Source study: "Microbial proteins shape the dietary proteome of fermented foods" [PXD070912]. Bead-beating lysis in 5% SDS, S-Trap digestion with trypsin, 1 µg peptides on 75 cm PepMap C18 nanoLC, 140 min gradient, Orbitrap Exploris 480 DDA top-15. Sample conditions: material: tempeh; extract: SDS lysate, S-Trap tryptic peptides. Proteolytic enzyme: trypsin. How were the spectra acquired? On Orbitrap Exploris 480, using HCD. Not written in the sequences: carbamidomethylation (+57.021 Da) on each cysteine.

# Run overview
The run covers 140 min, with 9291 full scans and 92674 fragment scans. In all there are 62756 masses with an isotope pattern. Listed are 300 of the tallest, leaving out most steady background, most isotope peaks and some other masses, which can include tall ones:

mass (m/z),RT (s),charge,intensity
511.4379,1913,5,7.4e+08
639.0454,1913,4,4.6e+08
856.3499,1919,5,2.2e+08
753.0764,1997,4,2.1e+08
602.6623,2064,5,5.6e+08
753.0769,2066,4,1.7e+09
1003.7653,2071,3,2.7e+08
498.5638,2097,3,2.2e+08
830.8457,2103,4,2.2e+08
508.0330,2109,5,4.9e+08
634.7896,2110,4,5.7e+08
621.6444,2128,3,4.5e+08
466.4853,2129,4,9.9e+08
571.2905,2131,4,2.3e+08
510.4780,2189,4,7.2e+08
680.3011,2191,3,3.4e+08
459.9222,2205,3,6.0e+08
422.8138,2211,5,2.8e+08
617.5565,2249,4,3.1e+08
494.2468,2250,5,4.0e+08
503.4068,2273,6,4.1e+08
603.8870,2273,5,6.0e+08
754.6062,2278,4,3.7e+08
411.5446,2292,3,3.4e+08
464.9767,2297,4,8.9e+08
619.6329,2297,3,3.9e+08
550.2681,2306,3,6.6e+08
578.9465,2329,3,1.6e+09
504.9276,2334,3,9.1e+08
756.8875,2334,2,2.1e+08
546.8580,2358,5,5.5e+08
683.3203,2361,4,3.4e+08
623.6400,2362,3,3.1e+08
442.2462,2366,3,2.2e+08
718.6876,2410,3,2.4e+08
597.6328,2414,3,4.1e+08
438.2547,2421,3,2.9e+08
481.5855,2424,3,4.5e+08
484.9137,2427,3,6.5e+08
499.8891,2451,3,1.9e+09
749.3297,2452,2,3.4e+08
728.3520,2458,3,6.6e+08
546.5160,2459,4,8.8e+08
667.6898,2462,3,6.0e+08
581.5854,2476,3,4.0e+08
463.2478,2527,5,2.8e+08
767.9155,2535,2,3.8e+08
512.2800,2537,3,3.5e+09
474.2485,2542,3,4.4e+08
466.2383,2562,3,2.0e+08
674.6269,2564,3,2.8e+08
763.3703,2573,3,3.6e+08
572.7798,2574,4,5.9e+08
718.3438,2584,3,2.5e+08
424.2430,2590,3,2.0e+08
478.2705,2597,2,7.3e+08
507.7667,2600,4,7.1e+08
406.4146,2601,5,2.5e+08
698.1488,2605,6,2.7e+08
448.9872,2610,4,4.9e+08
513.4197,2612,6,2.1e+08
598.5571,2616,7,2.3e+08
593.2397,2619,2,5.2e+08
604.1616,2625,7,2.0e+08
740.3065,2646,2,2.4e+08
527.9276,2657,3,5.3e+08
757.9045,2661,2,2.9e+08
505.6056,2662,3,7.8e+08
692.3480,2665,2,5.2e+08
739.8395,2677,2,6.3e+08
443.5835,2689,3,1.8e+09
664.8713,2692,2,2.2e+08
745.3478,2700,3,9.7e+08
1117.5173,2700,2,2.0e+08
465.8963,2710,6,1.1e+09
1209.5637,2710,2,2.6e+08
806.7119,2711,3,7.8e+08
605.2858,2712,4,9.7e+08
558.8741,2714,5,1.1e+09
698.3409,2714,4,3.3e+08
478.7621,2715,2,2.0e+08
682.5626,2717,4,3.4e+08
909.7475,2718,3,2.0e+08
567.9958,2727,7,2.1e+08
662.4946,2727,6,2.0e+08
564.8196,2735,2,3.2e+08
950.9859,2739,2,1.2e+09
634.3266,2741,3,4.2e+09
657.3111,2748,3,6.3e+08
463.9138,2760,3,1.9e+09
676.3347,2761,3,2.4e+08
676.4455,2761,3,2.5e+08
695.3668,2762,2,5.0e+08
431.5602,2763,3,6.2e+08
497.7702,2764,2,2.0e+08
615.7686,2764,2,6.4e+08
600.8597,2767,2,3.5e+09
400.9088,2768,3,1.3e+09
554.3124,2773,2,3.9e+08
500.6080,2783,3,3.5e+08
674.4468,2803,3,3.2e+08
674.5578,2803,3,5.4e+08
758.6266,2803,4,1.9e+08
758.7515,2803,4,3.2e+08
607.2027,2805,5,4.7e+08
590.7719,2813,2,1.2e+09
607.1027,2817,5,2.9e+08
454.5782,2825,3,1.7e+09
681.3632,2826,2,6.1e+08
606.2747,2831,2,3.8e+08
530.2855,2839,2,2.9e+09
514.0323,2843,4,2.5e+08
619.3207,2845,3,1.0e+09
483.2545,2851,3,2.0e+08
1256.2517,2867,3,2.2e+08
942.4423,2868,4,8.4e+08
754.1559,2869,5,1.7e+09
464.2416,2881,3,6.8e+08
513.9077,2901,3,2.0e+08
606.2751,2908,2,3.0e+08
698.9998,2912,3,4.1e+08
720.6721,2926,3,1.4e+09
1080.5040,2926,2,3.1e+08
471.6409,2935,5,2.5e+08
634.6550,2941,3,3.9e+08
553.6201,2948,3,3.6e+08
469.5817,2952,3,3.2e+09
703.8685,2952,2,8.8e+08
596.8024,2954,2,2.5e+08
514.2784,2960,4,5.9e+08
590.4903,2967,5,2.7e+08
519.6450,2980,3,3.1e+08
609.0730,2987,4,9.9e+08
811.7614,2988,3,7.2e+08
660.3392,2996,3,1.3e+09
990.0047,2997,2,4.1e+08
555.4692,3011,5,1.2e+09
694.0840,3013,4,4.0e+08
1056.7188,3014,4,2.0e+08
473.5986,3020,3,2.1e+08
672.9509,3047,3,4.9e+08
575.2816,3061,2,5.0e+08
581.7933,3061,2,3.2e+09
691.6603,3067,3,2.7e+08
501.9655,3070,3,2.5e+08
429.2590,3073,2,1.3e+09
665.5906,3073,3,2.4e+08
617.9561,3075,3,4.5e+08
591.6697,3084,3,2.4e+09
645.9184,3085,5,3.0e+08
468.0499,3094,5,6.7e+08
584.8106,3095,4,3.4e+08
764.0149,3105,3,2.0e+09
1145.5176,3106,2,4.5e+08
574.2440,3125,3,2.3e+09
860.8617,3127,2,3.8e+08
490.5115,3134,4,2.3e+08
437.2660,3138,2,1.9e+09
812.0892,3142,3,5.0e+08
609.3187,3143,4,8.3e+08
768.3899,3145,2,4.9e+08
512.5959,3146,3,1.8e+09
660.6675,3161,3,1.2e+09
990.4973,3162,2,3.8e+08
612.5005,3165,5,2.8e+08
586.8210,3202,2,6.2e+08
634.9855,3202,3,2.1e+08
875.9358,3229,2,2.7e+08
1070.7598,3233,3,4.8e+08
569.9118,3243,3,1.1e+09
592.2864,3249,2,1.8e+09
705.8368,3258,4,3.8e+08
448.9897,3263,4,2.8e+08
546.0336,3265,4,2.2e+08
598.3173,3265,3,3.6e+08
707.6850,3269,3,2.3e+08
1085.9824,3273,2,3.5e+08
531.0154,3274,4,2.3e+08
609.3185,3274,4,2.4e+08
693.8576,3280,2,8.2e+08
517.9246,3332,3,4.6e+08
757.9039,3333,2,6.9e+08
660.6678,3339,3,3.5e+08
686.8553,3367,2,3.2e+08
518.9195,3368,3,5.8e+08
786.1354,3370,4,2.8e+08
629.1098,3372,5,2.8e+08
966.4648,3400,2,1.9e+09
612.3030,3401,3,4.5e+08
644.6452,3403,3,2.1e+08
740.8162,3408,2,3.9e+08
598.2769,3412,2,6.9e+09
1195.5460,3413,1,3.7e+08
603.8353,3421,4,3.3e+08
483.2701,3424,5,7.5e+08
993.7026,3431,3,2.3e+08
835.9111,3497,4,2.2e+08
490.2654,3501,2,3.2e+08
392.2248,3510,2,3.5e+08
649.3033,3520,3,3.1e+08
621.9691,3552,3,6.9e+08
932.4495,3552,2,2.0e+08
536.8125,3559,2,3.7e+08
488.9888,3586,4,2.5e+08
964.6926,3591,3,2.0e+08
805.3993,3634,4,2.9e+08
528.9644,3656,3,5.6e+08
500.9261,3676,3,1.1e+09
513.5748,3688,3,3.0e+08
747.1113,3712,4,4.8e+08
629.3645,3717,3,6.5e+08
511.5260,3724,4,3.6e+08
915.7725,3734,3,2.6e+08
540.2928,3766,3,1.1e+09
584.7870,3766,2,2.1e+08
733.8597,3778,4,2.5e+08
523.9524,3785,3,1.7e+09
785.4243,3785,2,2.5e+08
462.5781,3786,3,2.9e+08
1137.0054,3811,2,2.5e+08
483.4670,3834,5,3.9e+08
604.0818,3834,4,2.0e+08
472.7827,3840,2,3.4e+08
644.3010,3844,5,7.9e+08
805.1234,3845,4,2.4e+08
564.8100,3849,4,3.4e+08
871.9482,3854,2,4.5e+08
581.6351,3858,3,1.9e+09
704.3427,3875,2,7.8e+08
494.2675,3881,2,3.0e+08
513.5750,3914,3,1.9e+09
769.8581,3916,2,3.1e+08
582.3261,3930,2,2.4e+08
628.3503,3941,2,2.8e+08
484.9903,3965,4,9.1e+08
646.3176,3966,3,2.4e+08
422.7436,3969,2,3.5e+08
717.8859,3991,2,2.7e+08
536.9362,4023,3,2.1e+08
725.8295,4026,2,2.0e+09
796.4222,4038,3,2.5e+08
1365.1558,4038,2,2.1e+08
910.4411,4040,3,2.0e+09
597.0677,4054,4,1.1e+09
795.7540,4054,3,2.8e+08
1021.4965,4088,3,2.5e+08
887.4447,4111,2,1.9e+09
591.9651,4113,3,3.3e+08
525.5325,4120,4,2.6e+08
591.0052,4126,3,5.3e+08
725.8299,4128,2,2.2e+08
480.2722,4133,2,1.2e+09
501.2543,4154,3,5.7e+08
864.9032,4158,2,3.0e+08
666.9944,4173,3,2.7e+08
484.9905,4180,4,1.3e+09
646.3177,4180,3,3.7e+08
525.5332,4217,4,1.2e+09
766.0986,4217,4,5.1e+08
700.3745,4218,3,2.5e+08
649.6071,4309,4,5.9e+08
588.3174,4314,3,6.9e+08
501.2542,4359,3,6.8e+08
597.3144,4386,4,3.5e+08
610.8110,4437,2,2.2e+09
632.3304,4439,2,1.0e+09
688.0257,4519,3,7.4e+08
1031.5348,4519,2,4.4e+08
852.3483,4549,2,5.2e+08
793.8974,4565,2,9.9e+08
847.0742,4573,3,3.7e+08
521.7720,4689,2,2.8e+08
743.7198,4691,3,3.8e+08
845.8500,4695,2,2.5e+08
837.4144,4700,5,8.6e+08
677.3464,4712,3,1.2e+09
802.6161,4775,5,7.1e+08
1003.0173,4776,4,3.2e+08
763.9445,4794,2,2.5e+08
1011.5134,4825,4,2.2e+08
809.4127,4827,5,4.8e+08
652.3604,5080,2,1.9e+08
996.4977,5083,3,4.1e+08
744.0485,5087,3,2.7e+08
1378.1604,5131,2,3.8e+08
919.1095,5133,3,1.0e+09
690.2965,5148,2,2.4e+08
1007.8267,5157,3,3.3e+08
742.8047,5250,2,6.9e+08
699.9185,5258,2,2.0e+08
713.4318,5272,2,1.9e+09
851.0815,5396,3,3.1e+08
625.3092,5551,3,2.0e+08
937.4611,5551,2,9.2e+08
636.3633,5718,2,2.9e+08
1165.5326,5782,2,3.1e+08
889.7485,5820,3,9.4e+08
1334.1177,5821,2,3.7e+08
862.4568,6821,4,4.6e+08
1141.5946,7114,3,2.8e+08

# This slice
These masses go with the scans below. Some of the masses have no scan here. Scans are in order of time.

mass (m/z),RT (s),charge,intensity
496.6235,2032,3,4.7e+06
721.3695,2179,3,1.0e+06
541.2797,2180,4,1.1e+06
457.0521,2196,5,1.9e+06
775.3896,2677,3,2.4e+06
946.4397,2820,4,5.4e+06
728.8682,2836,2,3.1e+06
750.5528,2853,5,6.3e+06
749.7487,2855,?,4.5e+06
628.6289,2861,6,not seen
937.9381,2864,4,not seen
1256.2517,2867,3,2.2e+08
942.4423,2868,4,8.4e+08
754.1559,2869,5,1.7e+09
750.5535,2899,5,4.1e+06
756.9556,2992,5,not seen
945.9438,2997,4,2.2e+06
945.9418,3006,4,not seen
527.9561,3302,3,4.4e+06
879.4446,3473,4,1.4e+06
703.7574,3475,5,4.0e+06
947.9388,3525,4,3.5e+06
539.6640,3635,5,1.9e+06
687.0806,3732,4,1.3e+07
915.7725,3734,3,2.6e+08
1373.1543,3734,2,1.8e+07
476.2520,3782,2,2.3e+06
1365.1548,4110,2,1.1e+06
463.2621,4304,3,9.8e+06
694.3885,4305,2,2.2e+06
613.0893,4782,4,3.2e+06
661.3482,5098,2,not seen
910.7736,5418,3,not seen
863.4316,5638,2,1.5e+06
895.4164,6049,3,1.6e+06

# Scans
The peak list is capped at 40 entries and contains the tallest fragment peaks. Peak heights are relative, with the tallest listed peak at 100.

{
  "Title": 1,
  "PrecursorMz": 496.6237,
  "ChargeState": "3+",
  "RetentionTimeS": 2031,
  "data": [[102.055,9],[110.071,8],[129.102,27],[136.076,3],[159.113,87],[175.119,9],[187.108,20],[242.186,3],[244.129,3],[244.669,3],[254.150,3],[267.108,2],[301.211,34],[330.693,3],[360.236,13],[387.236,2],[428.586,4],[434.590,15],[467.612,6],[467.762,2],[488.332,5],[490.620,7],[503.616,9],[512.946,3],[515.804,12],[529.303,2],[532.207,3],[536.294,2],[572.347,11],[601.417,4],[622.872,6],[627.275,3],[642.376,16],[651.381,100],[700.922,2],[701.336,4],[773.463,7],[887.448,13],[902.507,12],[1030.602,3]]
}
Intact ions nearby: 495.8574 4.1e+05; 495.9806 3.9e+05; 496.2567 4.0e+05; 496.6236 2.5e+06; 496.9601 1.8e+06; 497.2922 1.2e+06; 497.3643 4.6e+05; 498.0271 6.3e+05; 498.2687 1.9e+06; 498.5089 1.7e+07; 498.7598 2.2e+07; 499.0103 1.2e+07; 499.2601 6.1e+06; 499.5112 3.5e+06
Fragment assignments:
mz,ion
175.119,y1
360.236,y3
488.332,y4
244.669,y4++
601.417,y5
301.211,y5++
773.463,y7
387.236,y7++
902.507,y8
1030.602,y9
515.804,y9++
572.347,y10++
622.872,y11++
651.381,y12++
434.590,y12+++
700.922,y13++
467.612,y13+++
187.108,b2
244.129,b3
887.448,b9
642.376,y12-H2O++
159.113,a2
490.620,precursor-H2O+++
242.186,LK internal
102.055,E immonium
Peptide: SVGTLKEGDLKGKR
Confidence: 99%
Competing matches: -

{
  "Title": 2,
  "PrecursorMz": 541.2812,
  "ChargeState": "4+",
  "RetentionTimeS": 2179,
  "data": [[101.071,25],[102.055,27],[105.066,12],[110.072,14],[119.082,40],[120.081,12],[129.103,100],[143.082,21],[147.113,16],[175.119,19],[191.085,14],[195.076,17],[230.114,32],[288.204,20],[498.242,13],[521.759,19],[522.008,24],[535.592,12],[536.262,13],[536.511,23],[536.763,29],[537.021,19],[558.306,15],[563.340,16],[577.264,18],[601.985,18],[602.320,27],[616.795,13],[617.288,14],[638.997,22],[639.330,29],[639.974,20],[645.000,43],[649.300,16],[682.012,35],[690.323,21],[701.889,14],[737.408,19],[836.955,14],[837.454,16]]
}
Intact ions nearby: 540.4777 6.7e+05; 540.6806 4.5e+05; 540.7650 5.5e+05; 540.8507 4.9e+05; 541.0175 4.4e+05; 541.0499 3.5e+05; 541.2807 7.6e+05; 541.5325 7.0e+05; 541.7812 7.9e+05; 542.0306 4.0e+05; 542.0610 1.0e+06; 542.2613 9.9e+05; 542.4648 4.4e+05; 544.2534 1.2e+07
Fragment assignments:
mz,ion
147.113,y1
602.320,y11++
701.889,y13++
737.408,y14++
836.955,y16++
558.306,y16+++
601.985,y17+++
645.000,y18+++
230.114,b2
129.103,y1-H2O
537.021,precursor-NH3++++
101.071,Q immonium
102.055,E immonium
837.454,y16++ iso1
Peptide: TQEMAQAAKEKTQQTAQAAK
Confidence: 90%
Competing matches: -

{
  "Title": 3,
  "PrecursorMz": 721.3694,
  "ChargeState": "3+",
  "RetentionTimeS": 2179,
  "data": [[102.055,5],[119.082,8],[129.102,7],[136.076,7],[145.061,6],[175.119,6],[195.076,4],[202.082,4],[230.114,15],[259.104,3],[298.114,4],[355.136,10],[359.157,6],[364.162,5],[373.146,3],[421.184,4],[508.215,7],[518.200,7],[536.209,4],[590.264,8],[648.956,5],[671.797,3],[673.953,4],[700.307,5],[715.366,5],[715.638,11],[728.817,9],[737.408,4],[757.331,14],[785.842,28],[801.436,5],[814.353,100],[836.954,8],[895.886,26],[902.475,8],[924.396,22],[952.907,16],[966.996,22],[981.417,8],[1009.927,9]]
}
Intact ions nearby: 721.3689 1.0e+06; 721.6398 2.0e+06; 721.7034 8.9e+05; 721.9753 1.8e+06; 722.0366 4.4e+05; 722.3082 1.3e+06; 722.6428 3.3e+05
The same neutral mass as scan 2, in a different charge state and at about the same time. Recurring here: scan 2's b2, y14++ and y16++.
Fragment assignments:
mz,ion
737.408,y14++
801.436,y15++
836.954,y16++
902.475,y17++
966.996,y18++
230.114,b2
359.157,b3
129.102,y1-H2O
715.366,precursor-H2O+++
102.055,E immonium
Peptide: TQEMAQAAKEKTQQTAQAAK
Confidence: 90%
Competing matches: -

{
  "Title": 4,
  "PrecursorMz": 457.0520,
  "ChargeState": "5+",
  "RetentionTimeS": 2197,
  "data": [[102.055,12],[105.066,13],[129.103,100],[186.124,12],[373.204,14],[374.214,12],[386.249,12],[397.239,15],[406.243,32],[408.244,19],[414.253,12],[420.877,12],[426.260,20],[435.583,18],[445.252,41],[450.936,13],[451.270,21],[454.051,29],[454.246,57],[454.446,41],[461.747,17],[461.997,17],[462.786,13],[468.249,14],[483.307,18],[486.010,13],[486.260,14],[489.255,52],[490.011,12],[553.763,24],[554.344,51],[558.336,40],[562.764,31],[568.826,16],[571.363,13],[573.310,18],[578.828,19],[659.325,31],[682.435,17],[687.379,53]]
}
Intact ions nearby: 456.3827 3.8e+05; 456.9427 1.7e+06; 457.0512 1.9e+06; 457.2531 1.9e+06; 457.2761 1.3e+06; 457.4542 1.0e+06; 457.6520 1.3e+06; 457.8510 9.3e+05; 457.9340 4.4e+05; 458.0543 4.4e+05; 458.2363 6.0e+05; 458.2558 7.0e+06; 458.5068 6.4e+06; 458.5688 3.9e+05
Fragment assignments:
mz,ion
426.260,y8++
568.826,y11++
435.583,y13+++
489.255,b8++
573.310,b10++
420.877,b11+++
659.325,b12++
129.103,a2
Peptide: GVQRQDRHPADGIGISRPPPK
Confidence: 90%
Competing matches: -

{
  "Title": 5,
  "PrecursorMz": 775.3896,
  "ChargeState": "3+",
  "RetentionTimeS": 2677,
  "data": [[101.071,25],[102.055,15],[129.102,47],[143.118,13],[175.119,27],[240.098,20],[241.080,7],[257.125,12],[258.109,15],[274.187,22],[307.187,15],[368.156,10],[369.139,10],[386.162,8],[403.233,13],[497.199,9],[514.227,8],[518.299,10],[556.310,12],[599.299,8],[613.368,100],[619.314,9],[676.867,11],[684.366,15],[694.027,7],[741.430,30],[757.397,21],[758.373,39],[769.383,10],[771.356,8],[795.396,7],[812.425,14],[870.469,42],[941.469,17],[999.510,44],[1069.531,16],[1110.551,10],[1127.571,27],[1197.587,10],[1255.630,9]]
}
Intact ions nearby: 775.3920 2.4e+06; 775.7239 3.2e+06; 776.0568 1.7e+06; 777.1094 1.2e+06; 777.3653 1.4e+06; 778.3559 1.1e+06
Fragment assignments:
mz,ion
175.119,y1
274.187,y2
403.233,y3
613.368,y5
307.187,y5++
741.430,y6
870.469,y7
999.510,y8
1127.571,y9
1255.630,y10
556.310,b5
684.366,b6
812.425,b7
941.469,b8
1069.531,b9
1197.587,b10
599.299,b10++
1110.551,y9-NH3
619.314,y10-H2O++
795.396,b7-NH3
143.118,a2
769.383,precursor-H2O+++
240.098,EQ-H2O internal
257.125,QQ internal
258.109,EQ internal
514.227,EQQQ internal
101.071,Q immonium
102.055,E immonium
Peptide: GLKEQQQEQQQEEQPLEVR
Confidence: 99%
Competing matches: -

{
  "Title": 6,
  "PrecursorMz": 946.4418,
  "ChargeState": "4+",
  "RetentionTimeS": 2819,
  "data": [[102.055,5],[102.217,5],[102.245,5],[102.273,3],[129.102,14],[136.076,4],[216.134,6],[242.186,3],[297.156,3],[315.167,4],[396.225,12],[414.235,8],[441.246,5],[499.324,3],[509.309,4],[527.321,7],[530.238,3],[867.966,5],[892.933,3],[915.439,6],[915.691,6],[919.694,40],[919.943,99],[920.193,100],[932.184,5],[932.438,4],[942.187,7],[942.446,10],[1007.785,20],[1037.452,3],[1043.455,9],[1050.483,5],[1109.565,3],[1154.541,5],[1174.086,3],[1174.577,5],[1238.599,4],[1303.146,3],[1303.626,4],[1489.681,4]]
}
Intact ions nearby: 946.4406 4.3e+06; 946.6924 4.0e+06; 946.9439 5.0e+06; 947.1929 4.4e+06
Fragment assignments:
mz,ion
1043.455,y25+++
932.184,y31++++
315.167,b4
414.235,b5
527.321,b6
867.966,b16++
1109.565,b20++
1174.086,b21++
1238.599,b22++
1303.146,b23++
1489.681,b26++
129.102,y1-H2O
530.238,y4-H2O
297.156,b4-H2O
396.225,b5-H2O
509.309,b6-H2O
499.324,a6
942.187,precursor-NH3++++
102.055,E immonium
932.438,y31++++ iso1
Peptide: GGLSVIKPPTDEQQQRPQEEEEEEEDEKP(ox)QCK
Confidence: 35%
Competing matches: -

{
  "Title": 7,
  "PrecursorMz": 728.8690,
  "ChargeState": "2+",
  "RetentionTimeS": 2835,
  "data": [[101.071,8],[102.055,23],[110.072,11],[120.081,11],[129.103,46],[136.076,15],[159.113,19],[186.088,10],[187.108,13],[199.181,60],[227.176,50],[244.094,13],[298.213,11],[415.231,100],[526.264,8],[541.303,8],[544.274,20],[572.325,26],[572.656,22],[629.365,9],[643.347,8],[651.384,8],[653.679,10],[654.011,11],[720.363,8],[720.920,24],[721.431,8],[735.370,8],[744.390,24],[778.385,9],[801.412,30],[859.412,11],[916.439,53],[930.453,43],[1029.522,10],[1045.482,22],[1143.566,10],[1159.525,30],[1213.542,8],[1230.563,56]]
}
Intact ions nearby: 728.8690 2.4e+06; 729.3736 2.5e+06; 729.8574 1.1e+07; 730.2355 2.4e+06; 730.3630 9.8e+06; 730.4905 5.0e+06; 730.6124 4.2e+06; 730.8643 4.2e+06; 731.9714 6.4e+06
Fragment assignments:
mz,ion
415.231,y4
544.274,y5
643.347,y6
744.390,y7
859.412,y8
916.439,y9
1045.482,y10
1159.525,y11
1230.563,y12
227.176,b2
298.213,b3
541.303,b5
129.103,y1-H2O
526.264,y5-H2O
1213.542,y12-NH3
199.181,a2
720.363,precursor-NH3++
186.088,AN internal
244.094,NE internal
102.055,E immonium
Peptide: LLANEGDTVEPGNK
Confidence: 99%
Competing matches: -

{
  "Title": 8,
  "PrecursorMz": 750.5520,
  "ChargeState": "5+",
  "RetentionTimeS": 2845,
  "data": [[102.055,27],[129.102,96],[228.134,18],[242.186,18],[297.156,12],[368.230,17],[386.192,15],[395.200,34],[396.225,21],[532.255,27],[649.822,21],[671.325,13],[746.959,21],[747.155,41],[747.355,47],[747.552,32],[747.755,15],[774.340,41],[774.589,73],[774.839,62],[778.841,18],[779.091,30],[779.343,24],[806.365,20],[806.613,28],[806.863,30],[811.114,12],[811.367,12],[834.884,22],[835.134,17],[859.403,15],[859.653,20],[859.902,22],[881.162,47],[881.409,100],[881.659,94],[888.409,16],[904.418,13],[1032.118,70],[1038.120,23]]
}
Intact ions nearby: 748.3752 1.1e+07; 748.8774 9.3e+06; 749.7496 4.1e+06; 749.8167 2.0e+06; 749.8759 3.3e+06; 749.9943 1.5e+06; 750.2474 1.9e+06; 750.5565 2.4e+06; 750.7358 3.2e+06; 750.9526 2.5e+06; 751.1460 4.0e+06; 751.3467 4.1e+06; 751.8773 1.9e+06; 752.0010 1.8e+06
Fragment assignments: nothing assigned
Peptide: no reliable match

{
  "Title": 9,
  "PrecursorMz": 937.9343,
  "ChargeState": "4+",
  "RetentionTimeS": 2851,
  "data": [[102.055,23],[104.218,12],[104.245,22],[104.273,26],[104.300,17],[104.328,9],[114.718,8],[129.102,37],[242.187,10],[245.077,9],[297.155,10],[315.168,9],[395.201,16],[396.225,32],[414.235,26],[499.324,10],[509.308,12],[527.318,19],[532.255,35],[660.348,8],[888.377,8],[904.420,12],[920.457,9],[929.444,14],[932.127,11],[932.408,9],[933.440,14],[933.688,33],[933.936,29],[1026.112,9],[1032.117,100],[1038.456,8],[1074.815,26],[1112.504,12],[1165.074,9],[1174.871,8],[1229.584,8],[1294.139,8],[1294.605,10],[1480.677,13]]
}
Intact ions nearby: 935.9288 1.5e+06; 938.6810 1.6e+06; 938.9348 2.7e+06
Fragment assignments: nothing assigned
Peptide: unidentified

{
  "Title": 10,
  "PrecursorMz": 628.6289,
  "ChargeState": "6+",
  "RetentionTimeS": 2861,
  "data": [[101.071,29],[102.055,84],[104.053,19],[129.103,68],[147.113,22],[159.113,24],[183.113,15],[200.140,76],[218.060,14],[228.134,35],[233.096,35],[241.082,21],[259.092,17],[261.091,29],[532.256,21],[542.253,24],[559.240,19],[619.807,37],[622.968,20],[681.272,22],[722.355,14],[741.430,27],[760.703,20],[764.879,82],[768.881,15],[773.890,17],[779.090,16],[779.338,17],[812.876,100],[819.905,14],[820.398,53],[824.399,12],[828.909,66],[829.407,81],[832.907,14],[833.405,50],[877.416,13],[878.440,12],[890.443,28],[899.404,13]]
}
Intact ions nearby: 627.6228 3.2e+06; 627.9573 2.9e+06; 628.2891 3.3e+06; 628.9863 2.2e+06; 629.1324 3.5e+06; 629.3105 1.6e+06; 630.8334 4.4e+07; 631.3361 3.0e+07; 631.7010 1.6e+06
Fragment assignments:
mz,ion
147.113,y1
532.256,y4
228.134,b3
129.103,y1-H2O
200.140,a3
101.071,Q immonium
102.055,E immonium
Peptide: GGLSVIKPPTDEQQQRPQEEEEEEEDEKPQCK
Confidence: 60%
Competing matches: -

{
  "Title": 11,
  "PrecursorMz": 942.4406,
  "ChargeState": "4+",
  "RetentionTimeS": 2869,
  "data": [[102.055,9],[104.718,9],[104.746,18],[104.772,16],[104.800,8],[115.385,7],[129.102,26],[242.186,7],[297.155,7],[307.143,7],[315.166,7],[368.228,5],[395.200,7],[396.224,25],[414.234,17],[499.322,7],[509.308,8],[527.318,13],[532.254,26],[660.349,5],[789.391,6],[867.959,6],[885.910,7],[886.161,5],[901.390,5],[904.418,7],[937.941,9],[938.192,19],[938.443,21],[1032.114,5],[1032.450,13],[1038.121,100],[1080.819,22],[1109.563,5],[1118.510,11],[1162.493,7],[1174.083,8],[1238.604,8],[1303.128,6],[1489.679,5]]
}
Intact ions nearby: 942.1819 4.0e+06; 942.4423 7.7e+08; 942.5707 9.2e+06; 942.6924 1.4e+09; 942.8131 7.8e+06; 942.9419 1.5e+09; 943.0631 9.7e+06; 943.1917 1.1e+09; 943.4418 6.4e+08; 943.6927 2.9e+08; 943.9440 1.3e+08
Fragment assignments:
mz,ion
307.143,y2
532.254,y4
660.349,y5
789.391,y6
395.200,y6++
904.418,y7
901.390,y21+++
1038.121,y25+++
1080.819,y26+++
1118.510,y27+++
315.166,b4
414.234,b5
527.318,b6
867.959,b16++
1109.563,b20++
1174.083,b21++
1238.604,b22++
1303.128,b23++
1489.679,b26++
129.102,y1-H2O
297.155,b4-H2O
396.224,b5-H2O
509.308,b6-H2O
368.228,b8-NH3++
499.322,a6
937.941,precursor-H2O++++
242.186,IK internal
102.055,E immonium
938.192,precursor-H2O++++ iso1
938.443,precursor-H2O++++ iso2
Peptide: GGLSVIKPPTDEQQQRPQEEEEEEEDEKPQCK
Confidence: 90%
Competing matches: -

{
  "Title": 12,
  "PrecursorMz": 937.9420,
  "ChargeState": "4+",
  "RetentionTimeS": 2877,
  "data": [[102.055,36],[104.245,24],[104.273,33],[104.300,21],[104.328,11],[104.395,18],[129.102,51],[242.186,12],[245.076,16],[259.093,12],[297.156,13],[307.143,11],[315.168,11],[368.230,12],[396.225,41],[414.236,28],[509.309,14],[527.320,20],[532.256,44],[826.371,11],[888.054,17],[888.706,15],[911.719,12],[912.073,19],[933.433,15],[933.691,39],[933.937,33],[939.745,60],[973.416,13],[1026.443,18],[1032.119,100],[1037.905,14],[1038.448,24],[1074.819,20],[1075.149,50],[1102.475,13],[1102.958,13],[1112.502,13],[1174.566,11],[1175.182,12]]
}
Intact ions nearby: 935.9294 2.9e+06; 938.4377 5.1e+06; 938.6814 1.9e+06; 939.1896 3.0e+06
Fragment assignments: nothing assigned
Peptide: none found

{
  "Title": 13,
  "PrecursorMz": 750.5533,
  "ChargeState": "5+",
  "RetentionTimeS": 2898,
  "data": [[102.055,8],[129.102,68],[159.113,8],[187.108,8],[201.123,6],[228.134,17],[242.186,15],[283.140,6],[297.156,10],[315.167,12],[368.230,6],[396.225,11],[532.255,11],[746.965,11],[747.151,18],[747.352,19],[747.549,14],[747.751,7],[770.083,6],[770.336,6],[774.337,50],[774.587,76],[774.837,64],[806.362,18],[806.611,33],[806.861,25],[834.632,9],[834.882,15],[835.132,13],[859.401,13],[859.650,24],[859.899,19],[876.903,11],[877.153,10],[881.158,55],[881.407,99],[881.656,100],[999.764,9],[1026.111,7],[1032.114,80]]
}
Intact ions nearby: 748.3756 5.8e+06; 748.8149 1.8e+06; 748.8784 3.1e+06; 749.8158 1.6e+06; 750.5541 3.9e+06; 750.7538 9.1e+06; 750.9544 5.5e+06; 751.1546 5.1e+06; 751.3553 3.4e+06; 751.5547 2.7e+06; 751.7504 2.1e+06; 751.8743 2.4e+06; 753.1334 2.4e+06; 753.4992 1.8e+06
Fragment assignments: nothing assigned
Peptide: unknown

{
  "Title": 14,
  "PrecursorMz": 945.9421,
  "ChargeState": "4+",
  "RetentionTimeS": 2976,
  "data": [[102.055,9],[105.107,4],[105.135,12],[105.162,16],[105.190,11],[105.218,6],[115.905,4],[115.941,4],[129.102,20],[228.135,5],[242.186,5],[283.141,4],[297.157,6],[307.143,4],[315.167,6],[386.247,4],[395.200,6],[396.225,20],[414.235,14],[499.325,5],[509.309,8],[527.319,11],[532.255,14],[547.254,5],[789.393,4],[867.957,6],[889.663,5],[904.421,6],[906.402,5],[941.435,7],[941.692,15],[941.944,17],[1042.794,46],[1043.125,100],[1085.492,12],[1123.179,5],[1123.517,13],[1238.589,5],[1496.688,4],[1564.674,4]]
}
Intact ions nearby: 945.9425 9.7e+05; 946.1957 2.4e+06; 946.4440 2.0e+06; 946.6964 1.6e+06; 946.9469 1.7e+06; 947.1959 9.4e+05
Fragment assignments: nothing assigned
Peptide: not identified

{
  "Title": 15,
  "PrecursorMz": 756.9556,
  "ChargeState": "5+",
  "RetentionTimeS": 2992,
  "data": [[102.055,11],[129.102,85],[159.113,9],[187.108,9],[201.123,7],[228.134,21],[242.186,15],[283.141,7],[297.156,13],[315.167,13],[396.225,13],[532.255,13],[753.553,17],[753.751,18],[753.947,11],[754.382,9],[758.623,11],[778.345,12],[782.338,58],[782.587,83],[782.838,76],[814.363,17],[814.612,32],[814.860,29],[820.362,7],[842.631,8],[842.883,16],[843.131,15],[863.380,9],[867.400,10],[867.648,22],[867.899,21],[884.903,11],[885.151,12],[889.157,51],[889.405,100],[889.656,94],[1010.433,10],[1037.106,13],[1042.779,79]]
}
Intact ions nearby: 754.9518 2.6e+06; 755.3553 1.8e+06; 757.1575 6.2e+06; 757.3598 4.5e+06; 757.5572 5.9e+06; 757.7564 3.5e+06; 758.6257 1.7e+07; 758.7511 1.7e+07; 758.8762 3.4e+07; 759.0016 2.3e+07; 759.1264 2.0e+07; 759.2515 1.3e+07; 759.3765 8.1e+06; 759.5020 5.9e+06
Fragment assignments: nothing assigned
Peptide: unknown

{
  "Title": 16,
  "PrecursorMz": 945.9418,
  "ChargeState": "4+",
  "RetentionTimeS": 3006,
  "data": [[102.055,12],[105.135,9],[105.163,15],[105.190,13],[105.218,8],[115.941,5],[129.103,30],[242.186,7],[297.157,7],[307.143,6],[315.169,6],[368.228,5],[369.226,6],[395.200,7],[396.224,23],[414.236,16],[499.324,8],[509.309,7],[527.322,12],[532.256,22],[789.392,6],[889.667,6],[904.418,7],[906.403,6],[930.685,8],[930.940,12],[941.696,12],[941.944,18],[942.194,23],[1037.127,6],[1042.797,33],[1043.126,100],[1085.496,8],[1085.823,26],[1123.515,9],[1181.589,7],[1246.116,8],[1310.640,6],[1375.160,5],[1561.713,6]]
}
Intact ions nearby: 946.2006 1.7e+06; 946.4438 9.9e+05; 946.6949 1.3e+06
Fragment assignments: nothing assigned
Peptide: unassigned

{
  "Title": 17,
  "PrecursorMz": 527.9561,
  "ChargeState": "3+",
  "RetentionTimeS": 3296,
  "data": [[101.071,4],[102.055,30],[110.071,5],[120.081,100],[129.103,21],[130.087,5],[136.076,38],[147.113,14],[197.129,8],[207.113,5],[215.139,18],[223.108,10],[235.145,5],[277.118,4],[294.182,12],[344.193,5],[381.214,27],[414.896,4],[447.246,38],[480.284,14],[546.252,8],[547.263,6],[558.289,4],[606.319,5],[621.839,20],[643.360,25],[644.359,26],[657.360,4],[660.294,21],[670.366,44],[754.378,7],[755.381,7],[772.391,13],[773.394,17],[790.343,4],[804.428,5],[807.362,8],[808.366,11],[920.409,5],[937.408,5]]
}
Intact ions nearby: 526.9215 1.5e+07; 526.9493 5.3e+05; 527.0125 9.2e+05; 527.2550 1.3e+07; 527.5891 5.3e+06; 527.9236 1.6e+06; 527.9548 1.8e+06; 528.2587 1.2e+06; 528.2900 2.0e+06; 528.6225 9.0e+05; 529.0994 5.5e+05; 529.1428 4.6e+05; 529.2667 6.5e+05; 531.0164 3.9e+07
Fragment assignments:
mz,ion
147.113,y1
621.839,y11++
414.896,y11+++
670.366,y12++
447.246,y12+++
129.103,y1-H2O
130.087,y1-NH3
102.055,a1
215.139,a2
294.182,PPV internal
Peptide: ELPPVEVTEEGVRK
Confidence: 60%
Competing matches: -

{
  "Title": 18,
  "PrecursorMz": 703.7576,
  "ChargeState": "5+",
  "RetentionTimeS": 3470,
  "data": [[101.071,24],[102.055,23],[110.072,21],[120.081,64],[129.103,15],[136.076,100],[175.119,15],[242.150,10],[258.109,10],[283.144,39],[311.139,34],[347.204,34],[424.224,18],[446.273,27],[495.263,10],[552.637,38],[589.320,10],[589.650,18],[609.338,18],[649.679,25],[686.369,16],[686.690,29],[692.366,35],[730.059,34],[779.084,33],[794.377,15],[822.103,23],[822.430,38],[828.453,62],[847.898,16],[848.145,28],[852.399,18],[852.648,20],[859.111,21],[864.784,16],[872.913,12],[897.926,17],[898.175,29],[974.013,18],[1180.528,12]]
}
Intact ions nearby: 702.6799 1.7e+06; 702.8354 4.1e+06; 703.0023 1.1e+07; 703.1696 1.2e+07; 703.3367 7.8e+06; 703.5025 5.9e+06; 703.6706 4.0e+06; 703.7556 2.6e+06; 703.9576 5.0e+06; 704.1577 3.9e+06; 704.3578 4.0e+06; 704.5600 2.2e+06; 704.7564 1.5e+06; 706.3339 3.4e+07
Fragment assignments:
mz,ion
175.119,y1
828.453,y15++
552.637,y15+++
974.013,y17++
649.679,y17+++
692.366,y18+++
730.059,y19+++
779.084,y20+++
822.103,y21+++
864.784,y22+++
311.139,b2
424.224,b3
495.263,b4
794.377,b7
1180.528,b10
283.144,a2
242.150,LQ internal
258.109,QE internal
101.071,Q immonium
102.055,E immonium
120.081,F immonium
136.076,Y immonium
822.430,y21+++ iso1
Peptide: FYLAGNQEQEFLQYQPQKQQGGTQSQKGKR
Confidence: 90%
Competing matches: -

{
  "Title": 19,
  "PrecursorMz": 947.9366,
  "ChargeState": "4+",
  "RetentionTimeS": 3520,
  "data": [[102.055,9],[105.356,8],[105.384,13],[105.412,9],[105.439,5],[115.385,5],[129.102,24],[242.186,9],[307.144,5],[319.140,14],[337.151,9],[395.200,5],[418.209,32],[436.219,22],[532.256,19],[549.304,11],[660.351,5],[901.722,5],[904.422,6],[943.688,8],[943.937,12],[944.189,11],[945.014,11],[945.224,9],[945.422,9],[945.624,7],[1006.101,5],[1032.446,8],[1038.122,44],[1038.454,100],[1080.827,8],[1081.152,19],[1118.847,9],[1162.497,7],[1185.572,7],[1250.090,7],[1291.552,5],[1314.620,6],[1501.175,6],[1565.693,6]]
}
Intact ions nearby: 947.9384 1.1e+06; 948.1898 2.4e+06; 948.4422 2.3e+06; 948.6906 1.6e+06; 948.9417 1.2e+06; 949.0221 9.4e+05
Fragment assignments: nothing assigned
Peptide: none found

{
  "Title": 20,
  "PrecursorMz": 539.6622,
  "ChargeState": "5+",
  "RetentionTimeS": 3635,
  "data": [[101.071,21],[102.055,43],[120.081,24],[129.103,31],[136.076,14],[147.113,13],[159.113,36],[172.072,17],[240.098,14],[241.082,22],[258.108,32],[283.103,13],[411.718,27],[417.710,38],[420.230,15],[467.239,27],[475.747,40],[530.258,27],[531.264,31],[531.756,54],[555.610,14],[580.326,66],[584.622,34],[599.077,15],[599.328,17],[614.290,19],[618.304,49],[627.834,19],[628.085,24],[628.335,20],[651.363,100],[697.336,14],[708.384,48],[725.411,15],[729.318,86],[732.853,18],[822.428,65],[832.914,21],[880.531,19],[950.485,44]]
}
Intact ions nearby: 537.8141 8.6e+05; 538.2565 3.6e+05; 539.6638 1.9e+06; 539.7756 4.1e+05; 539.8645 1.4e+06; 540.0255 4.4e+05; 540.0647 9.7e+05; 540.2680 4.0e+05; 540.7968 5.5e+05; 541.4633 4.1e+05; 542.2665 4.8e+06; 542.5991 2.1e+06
Fragment assignments:
mz,ion
147.113,y1
417.710,y6++
697.336,y11++
732.853,y12++
832.914,y14++
555.610,y14+++
584.622,y15+++
618.304,y16+++
614.290,b6
729.318,b7
129.103,y1-H2O
120.081,b2-NH3++
102.055,E immonium
Peptide: RVGDADDITSSLAHAHVDWRETDK
Confidence: 90%
Competing matches: -

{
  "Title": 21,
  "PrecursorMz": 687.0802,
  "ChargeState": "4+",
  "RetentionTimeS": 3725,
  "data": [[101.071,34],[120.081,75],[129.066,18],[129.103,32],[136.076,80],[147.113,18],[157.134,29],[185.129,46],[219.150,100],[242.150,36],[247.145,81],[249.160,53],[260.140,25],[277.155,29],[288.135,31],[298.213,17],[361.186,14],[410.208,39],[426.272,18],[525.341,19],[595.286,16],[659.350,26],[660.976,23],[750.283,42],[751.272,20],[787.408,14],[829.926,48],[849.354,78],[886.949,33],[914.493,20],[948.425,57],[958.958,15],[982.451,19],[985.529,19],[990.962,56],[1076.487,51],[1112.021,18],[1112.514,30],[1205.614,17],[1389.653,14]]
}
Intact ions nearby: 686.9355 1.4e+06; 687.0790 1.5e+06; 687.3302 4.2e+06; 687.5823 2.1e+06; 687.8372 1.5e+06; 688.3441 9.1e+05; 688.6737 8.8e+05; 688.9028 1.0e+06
Fragment assignments:
mz,ion
147.113,y1
659.350,y5
787.408,y6
1389.653,y11
990.962,y16++
660.976,y16+++
1076.487,y18++
1112.021,y19++
247.145,b2
410.208,b3
129.103,y1-H2O
958.958,y16-CH4SO++
982.451,y16-NH3++
219.150,a2
129.066,AG internal
157.134,LA-CO internal
185.129,LA internal
242.150,LAG internal
249.160,YL-CO internal
277.155,YL internal
101.071,Q immonium
120.081,F immonium
136.076,Y immonium
1112.514,y19++ iso1
Peptide: VFYLAGNPDIEHPETM(ox)QQQQQQK
Confidence: 90%
Competing matches: -

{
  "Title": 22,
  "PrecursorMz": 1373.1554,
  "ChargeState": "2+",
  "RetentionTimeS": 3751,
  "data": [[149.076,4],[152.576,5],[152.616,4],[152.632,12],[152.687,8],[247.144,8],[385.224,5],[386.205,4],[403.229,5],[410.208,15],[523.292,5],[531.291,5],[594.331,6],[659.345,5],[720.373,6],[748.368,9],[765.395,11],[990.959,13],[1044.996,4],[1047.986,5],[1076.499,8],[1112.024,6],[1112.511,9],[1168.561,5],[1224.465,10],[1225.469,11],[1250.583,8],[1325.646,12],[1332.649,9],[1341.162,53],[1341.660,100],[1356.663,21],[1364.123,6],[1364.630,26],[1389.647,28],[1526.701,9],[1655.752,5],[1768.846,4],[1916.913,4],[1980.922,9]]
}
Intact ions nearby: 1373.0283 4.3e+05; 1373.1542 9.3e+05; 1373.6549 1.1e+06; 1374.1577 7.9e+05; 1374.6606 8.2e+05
Same neutral mass as scan 21, in a different charge state and at about the same time. Recurring here: that scan's b2, b3, y5, y11, y16++, y18++ and y19++.
Fragment assignments:
mz,ion
403.229,y3
531.291,y4
659.345,y5
1389.647,y11
1526.701,y12
1655.752,y13
1768.846,y14
1980.922,y16
990.959,y16++
1047.986,y17++
1076.499,y18++
1112.024,y19++
1168.561,y20++
247.144,b2
410.208,b3
523.292,b4
594.331,b5
765.395,b7
1356.663,b12
385.224,y3-H2O
386.205,y3-NH3
1325.646,y11-CH4SO
1916.913,y16-CH4SO
748.368,b7-NH3
1341.162,precursor-CH4SO++
1364.123,precursor-H2O++
1364.630,precursor-NH3++
1341.660,precursor-CH4SO++ iso1
Peptide: VFYLAGNPDIEHPETM(ox)QQQQQQK
Confidence: 99%
Competing matches: -

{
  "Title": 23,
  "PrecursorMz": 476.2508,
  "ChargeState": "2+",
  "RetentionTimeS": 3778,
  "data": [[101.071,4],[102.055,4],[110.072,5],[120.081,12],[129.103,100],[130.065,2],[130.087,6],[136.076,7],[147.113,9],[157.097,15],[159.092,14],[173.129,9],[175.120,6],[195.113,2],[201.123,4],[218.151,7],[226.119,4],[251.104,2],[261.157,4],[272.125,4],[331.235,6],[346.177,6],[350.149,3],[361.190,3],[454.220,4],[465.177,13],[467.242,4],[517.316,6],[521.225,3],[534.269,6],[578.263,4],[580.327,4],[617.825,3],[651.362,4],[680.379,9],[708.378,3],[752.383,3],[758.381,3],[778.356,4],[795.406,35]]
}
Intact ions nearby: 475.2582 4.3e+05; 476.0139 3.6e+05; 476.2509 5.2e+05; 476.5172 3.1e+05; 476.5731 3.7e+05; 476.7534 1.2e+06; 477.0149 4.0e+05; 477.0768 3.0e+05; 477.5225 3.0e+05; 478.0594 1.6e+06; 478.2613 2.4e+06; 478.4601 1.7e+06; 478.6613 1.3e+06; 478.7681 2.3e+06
Fragment assignments:
mz,ion
147.113,y1
218.151,y2
331.235,y3
517.316,y4
680.379,y5
795.406,y6
157.097,b2
272.125,b3
130.087,y1-NH3
201.123,y2-NH3
129.103,a2
467.242,precursor-H2O++
350.149,YW internal
465.177,DYW internal
534.269,YWIA internal
578.263,DYWI internal
136.076,Y immonium
159.092,W immonium
Peptide: GVDYWIAK
Confidence: 99%
Competing matches: -

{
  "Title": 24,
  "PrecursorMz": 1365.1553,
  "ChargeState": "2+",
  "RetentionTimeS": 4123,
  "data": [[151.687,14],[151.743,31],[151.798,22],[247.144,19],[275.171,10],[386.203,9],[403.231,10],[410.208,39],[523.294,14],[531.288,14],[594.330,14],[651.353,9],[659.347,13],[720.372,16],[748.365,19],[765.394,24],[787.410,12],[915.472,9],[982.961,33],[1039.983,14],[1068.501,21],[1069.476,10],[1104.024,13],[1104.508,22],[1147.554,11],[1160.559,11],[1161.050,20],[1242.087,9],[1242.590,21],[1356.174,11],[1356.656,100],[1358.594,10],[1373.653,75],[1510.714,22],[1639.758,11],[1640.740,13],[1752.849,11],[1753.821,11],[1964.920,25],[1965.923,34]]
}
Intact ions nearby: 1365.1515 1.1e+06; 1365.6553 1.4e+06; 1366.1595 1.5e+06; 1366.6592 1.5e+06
Relative to scan 21, the neutral mass is about 16.00 Da lighter. Recurring here: scan 21's b2, b3, y5 and y6. Shifted by that mass, divided by the ion's charge: that scan's y11 to 1373.653, y16++ to 982.961, y18++ to 1068.501, y19++ to 1104.024.
Fragment assignments:
mz,ion
275.171,y2
403.231,y3
531.288,y4
659.347,y5
787.410,y6
915.472,y7
1147.554,y9
1373.653,y11
1510.714,y12
1639.758,y13
1752.849,y14
1964.920,y16
982.961,y16++
1039.983,y17++
1068.501,y18++
1104.024,y19++
1160.559,y20++
1242.087,y21++
247.144,b2
410.208,b3
523.294,b4
594.330,b5
651.353,b6
765.394,b7
1356.656,b12
386.203,y3-NH3
748.365,b7-NH3
1242.590,y21++ iso1
1965.923,y16 iso1
Peptide: VFYLAGNPDIEHPETMQQQQQQK
Confidence: 99%
Competing matches: -

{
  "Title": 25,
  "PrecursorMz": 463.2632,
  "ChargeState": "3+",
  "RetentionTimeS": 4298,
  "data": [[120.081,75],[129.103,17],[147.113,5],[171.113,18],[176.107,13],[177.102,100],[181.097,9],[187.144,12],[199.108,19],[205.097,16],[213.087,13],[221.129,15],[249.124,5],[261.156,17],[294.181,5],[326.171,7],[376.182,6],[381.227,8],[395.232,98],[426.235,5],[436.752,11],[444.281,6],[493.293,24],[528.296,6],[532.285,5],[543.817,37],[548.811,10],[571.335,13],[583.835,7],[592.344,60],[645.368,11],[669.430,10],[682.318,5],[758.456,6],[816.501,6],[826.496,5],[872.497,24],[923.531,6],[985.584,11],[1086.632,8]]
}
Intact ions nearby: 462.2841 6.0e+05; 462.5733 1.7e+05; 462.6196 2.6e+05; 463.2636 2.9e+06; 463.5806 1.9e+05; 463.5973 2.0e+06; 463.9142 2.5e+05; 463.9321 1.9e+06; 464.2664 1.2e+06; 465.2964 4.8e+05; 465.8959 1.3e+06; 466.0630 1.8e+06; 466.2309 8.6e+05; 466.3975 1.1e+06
Fragment assignments:
mz,ion
147.113,y1
261.156,y3
376.182,y4
532.285,y5
645.368,y6
758.456,y7
872.497,y8
436.752,y8++
985.584,y9
493.293,y9++
1086.632,y10
543.817,y10++
592.344,y11++
395.232,y11+++
205.097,b2
129.103,y1-H2O
583.835,y11-NH3++
177.102,a2
171.113,PT-CO internal
181.097,PT-H2O internal
199.108,PT internal
426.235,PTIN internal
120.081,F immonium
Peptide: GFPTINILRN(deam)GGK
Confidence: 99%
Competing matches: -

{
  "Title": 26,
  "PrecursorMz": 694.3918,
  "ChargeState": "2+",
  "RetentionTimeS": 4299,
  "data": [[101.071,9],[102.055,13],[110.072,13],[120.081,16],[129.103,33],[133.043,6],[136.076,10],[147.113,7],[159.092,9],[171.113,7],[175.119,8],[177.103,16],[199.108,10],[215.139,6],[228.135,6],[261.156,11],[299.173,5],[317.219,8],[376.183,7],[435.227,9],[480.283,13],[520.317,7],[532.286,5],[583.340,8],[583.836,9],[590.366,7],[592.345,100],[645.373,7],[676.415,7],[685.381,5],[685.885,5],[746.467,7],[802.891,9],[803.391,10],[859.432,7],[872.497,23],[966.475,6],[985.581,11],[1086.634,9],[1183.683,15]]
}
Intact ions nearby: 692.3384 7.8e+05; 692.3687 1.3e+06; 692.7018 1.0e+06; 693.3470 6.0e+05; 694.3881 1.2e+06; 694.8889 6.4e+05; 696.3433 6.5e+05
Same neutral mass as scan 25, at another charge and at about the same time. The peaks in common include scan 25's y3, y4, y5, y6, y8, y9, y10 and y11++.
Fragment assignments:
mz,ion
147.113,y1
261.156,y3
376.183,y4
532.286,y5
645.373,y6
872.497,y8
985.581,y9
1086.634,y10
1183.683,y11
592.345,y11++
129.103,y1-H2O
583.340,y11-H2O++
583.836,y11-NH3++
177.103,a2
685.381,precursor-H2O++
171.113,PT-CO internal
199.108,PT internal
215.139,TI internal
228.135,IN internal
120.081,F immonium
685.885,precursor-H2O++ iso1
Peptide: GFPTINILRN(deam)GGK
Confidence: 98%
Competing matches: -

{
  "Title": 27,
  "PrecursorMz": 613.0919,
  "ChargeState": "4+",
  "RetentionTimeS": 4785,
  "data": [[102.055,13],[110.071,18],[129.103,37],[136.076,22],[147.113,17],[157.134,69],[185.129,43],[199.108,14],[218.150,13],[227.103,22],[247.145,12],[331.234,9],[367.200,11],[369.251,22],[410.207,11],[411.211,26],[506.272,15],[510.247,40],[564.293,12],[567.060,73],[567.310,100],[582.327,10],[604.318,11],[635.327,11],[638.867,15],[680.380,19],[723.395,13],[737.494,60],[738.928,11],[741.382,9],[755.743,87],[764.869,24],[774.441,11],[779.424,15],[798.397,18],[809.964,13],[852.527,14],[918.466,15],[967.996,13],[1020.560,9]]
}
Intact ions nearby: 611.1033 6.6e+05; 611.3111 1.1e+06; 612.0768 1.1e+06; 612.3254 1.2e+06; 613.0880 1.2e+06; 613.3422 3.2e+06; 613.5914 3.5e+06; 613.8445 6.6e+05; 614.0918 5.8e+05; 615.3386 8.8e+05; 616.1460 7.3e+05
Fragment assignments:
mz,ion
147.113,y1
218.150,y2
331.234,y3
737.494,y7
369.251,y7++
852.527,y8
582.327,y11++
638.867,y12++
738.928,y14++
774.441,y15++
809.964,y16++
680.380,y19+++
723.395,y20+++
755.743,y21+++
567.060,y21++++
779.424,y22+++
185.129,b2
129.103,y1-H2O
157.134,a2
199.108,PE-CO internal
227.103,PE internal
102.055,E immonium
110.071,H immonium
136.076,Y immonium
567.310,y21++++ iso1
Peptide: LAPEYEKAASILSSHDPPIVLAK
Confidence: 99%
Competing matches: -

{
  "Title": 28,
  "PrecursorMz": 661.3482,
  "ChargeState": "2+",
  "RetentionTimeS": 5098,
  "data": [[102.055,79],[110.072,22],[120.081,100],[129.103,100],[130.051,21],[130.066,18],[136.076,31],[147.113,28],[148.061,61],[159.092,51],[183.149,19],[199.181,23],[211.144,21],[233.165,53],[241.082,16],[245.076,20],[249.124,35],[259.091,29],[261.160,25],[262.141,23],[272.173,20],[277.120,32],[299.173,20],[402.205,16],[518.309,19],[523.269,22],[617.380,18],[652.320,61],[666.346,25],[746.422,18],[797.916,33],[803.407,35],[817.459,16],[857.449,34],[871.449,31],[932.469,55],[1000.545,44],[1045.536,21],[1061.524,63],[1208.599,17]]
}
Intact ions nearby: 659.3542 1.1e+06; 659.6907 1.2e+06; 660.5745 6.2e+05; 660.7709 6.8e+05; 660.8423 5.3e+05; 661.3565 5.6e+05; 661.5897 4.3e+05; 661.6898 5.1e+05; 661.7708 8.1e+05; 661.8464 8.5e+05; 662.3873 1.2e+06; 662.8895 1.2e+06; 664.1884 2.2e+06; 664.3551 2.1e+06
Fragment assignments:
mz,ion
272.173,y2
518.309,y4
617.380,y5
746.422,y6
817.459,y7
1061.524,y9
1208.599,y10
261.160,b2
233.165,a2
102.055,E immonium
120.081,F immonium
Peptide: IFEDAEVFVPR
Confidence: 99%
Competing matches: -

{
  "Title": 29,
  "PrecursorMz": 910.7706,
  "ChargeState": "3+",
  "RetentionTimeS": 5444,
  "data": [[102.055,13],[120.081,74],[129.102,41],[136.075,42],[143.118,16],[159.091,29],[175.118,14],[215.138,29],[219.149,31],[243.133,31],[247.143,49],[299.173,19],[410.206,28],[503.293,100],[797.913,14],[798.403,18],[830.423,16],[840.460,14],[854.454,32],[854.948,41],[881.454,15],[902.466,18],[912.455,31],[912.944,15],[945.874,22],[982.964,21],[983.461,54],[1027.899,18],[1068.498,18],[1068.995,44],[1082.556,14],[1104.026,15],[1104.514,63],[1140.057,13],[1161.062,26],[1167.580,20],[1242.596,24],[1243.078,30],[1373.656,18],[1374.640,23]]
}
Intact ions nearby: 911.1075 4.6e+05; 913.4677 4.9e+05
Fragment assignments:
mz,ion
1374.640,y11
983.461,y16++
1068.995,y18++
1104.514,y19++
1161.062,y20++
1242.596,y21++
247.143,b2
410.206,b3
129.102,y1-H2O
219.149,a2
102.055,E immonium
120.081,F immonium
136.075,Y immonium
Peptide: VFYLAGNPDIEHPETMQ(deam)QQQQQK
Confidence: 15%
Competing matches: VFYLAGNPDIEHPETMQQ(deam)QQQQK, 15%; VFYLAGNPDIEHPETMQQQ(deam)QQQK, 10%; VFYLAGNPDIEHPETMQQQQQQ(deam)K, 10%

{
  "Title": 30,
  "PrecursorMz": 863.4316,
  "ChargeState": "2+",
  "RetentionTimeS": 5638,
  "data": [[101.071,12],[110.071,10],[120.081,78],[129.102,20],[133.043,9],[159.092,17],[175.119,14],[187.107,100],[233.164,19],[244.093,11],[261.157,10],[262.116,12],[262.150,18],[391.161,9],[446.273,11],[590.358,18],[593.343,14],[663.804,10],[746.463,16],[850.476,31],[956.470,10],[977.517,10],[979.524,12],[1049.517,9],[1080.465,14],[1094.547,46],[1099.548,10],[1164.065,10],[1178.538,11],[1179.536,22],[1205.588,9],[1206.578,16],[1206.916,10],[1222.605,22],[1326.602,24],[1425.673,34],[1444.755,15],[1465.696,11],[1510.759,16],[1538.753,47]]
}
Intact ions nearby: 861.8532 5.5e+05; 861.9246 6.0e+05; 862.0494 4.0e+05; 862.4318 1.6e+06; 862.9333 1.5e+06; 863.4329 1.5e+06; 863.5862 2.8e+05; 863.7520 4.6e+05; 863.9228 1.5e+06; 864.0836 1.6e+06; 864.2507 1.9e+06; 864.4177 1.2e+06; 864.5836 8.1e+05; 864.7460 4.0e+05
Fragment assignments:
mz,ion
175.119,y1
262.150,y2
446.273,y4
593.343,y5
850.476,y8
979.524,y9
1094.547,y10
1222.605,y11
1465.696,y13
261.157,b2
1205.588,y11-NH3
233.164,a2
391.161,FDQ internal
101.071,Q immonium
120.081,F immonium
Peptide: LFDQQN(deam)EGSIFAISR
Confidence: 99%
Competing matches: -

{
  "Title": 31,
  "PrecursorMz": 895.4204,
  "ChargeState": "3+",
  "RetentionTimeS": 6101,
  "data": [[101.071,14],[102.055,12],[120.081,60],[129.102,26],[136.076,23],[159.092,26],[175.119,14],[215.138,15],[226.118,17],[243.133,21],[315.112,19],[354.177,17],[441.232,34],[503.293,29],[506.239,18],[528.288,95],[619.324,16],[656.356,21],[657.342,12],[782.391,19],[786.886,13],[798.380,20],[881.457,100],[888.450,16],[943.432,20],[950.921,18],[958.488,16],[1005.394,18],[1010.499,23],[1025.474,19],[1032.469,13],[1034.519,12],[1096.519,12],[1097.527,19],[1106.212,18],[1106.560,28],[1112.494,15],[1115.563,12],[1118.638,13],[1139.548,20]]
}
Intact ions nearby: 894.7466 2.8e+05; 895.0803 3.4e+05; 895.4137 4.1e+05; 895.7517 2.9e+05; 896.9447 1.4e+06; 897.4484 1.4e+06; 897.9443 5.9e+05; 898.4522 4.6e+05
Fragment assignments: nothing assigned
Peptide: unassigned

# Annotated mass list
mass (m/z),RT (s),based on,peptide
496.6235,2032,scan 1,SVGTLKEGDLKGKR
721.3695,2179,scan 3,TQEMAQAAKEKTQQTAQAAK
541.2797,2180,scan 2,TQEMAQAAKEKTQQTAQAAK
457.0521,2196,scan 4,GVQRQDRHPADGIGISRPPPK
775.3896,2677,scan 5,GLKEQQQEQQQEEQPLEVR
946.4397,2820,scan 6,GGLSVIKPPTDEQQQRPQEEEEEEEDEKP(ox)QCK (only a guess)
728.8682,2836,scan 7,LLANEGDTVEPGNK
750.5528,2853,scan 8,unknown
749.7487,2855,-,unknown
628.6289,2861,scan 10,GGLSVIKPPTDEQQQRPQEEEEEEEDEKPQCK (uncertain)
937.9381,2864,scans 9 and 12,unknown
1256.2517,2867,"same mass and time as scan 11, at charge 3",GGLSVIKPPTDEQQQRPQEEEEEEEDEKPQCK
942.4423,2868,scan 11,GGLSVIKPPTDEQQQRPQEEEEEEEDEKPQCK
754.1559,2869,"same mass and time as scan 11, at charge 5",GGLSVIKPPTDEQQQRPQEEEEEEEDEKPQCK
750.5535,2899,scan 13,unknown
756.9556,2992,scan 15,unknown
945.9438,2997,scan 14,unknown
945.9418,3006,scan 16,unknown
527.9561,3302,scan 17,ELPPVEVTEEGVRK (uncertain)
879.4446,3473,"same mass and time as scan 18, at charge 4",FYLAGNQEQEFLQYQPQKQQGGTQSQKGKR
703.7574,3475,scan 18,FYLAGNQEQEFLQYQPQKQQGGTQSQKGKR
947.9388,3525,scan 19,unknown
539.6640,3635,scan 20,RVGDADDITSSLAHAHVDWRETDK
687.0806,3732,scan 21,VFYLAGNPDIEHPETM(ox)QQQQQQK
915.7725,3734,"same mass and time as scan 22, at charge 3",VFYLAGNPDIEHPETM(ox)QQQQQQK
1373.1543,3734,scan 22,VFYLAGNPDIEHPETM(ox)QQQQQQK
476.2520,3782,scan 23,GVDYWIAK
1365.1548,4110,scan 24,VFYLAGNPDIEHPETMQQQQQQK
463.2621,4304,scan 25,GFPTINILRN(deam)GGK
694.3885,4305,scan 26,GFPTINILRN(deam)GGK
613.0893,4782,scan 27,LAPEYEKAASILSSHDPPIVLAK
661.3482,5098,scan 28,IFEDAEVFVPR
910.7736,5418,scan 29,VFYLAGNPDIEHPETMQ(deam)QQQQQK (only a guess)
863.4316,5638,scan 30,LFDQQN(deam)EGSIFAISR
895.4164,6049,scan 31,unknown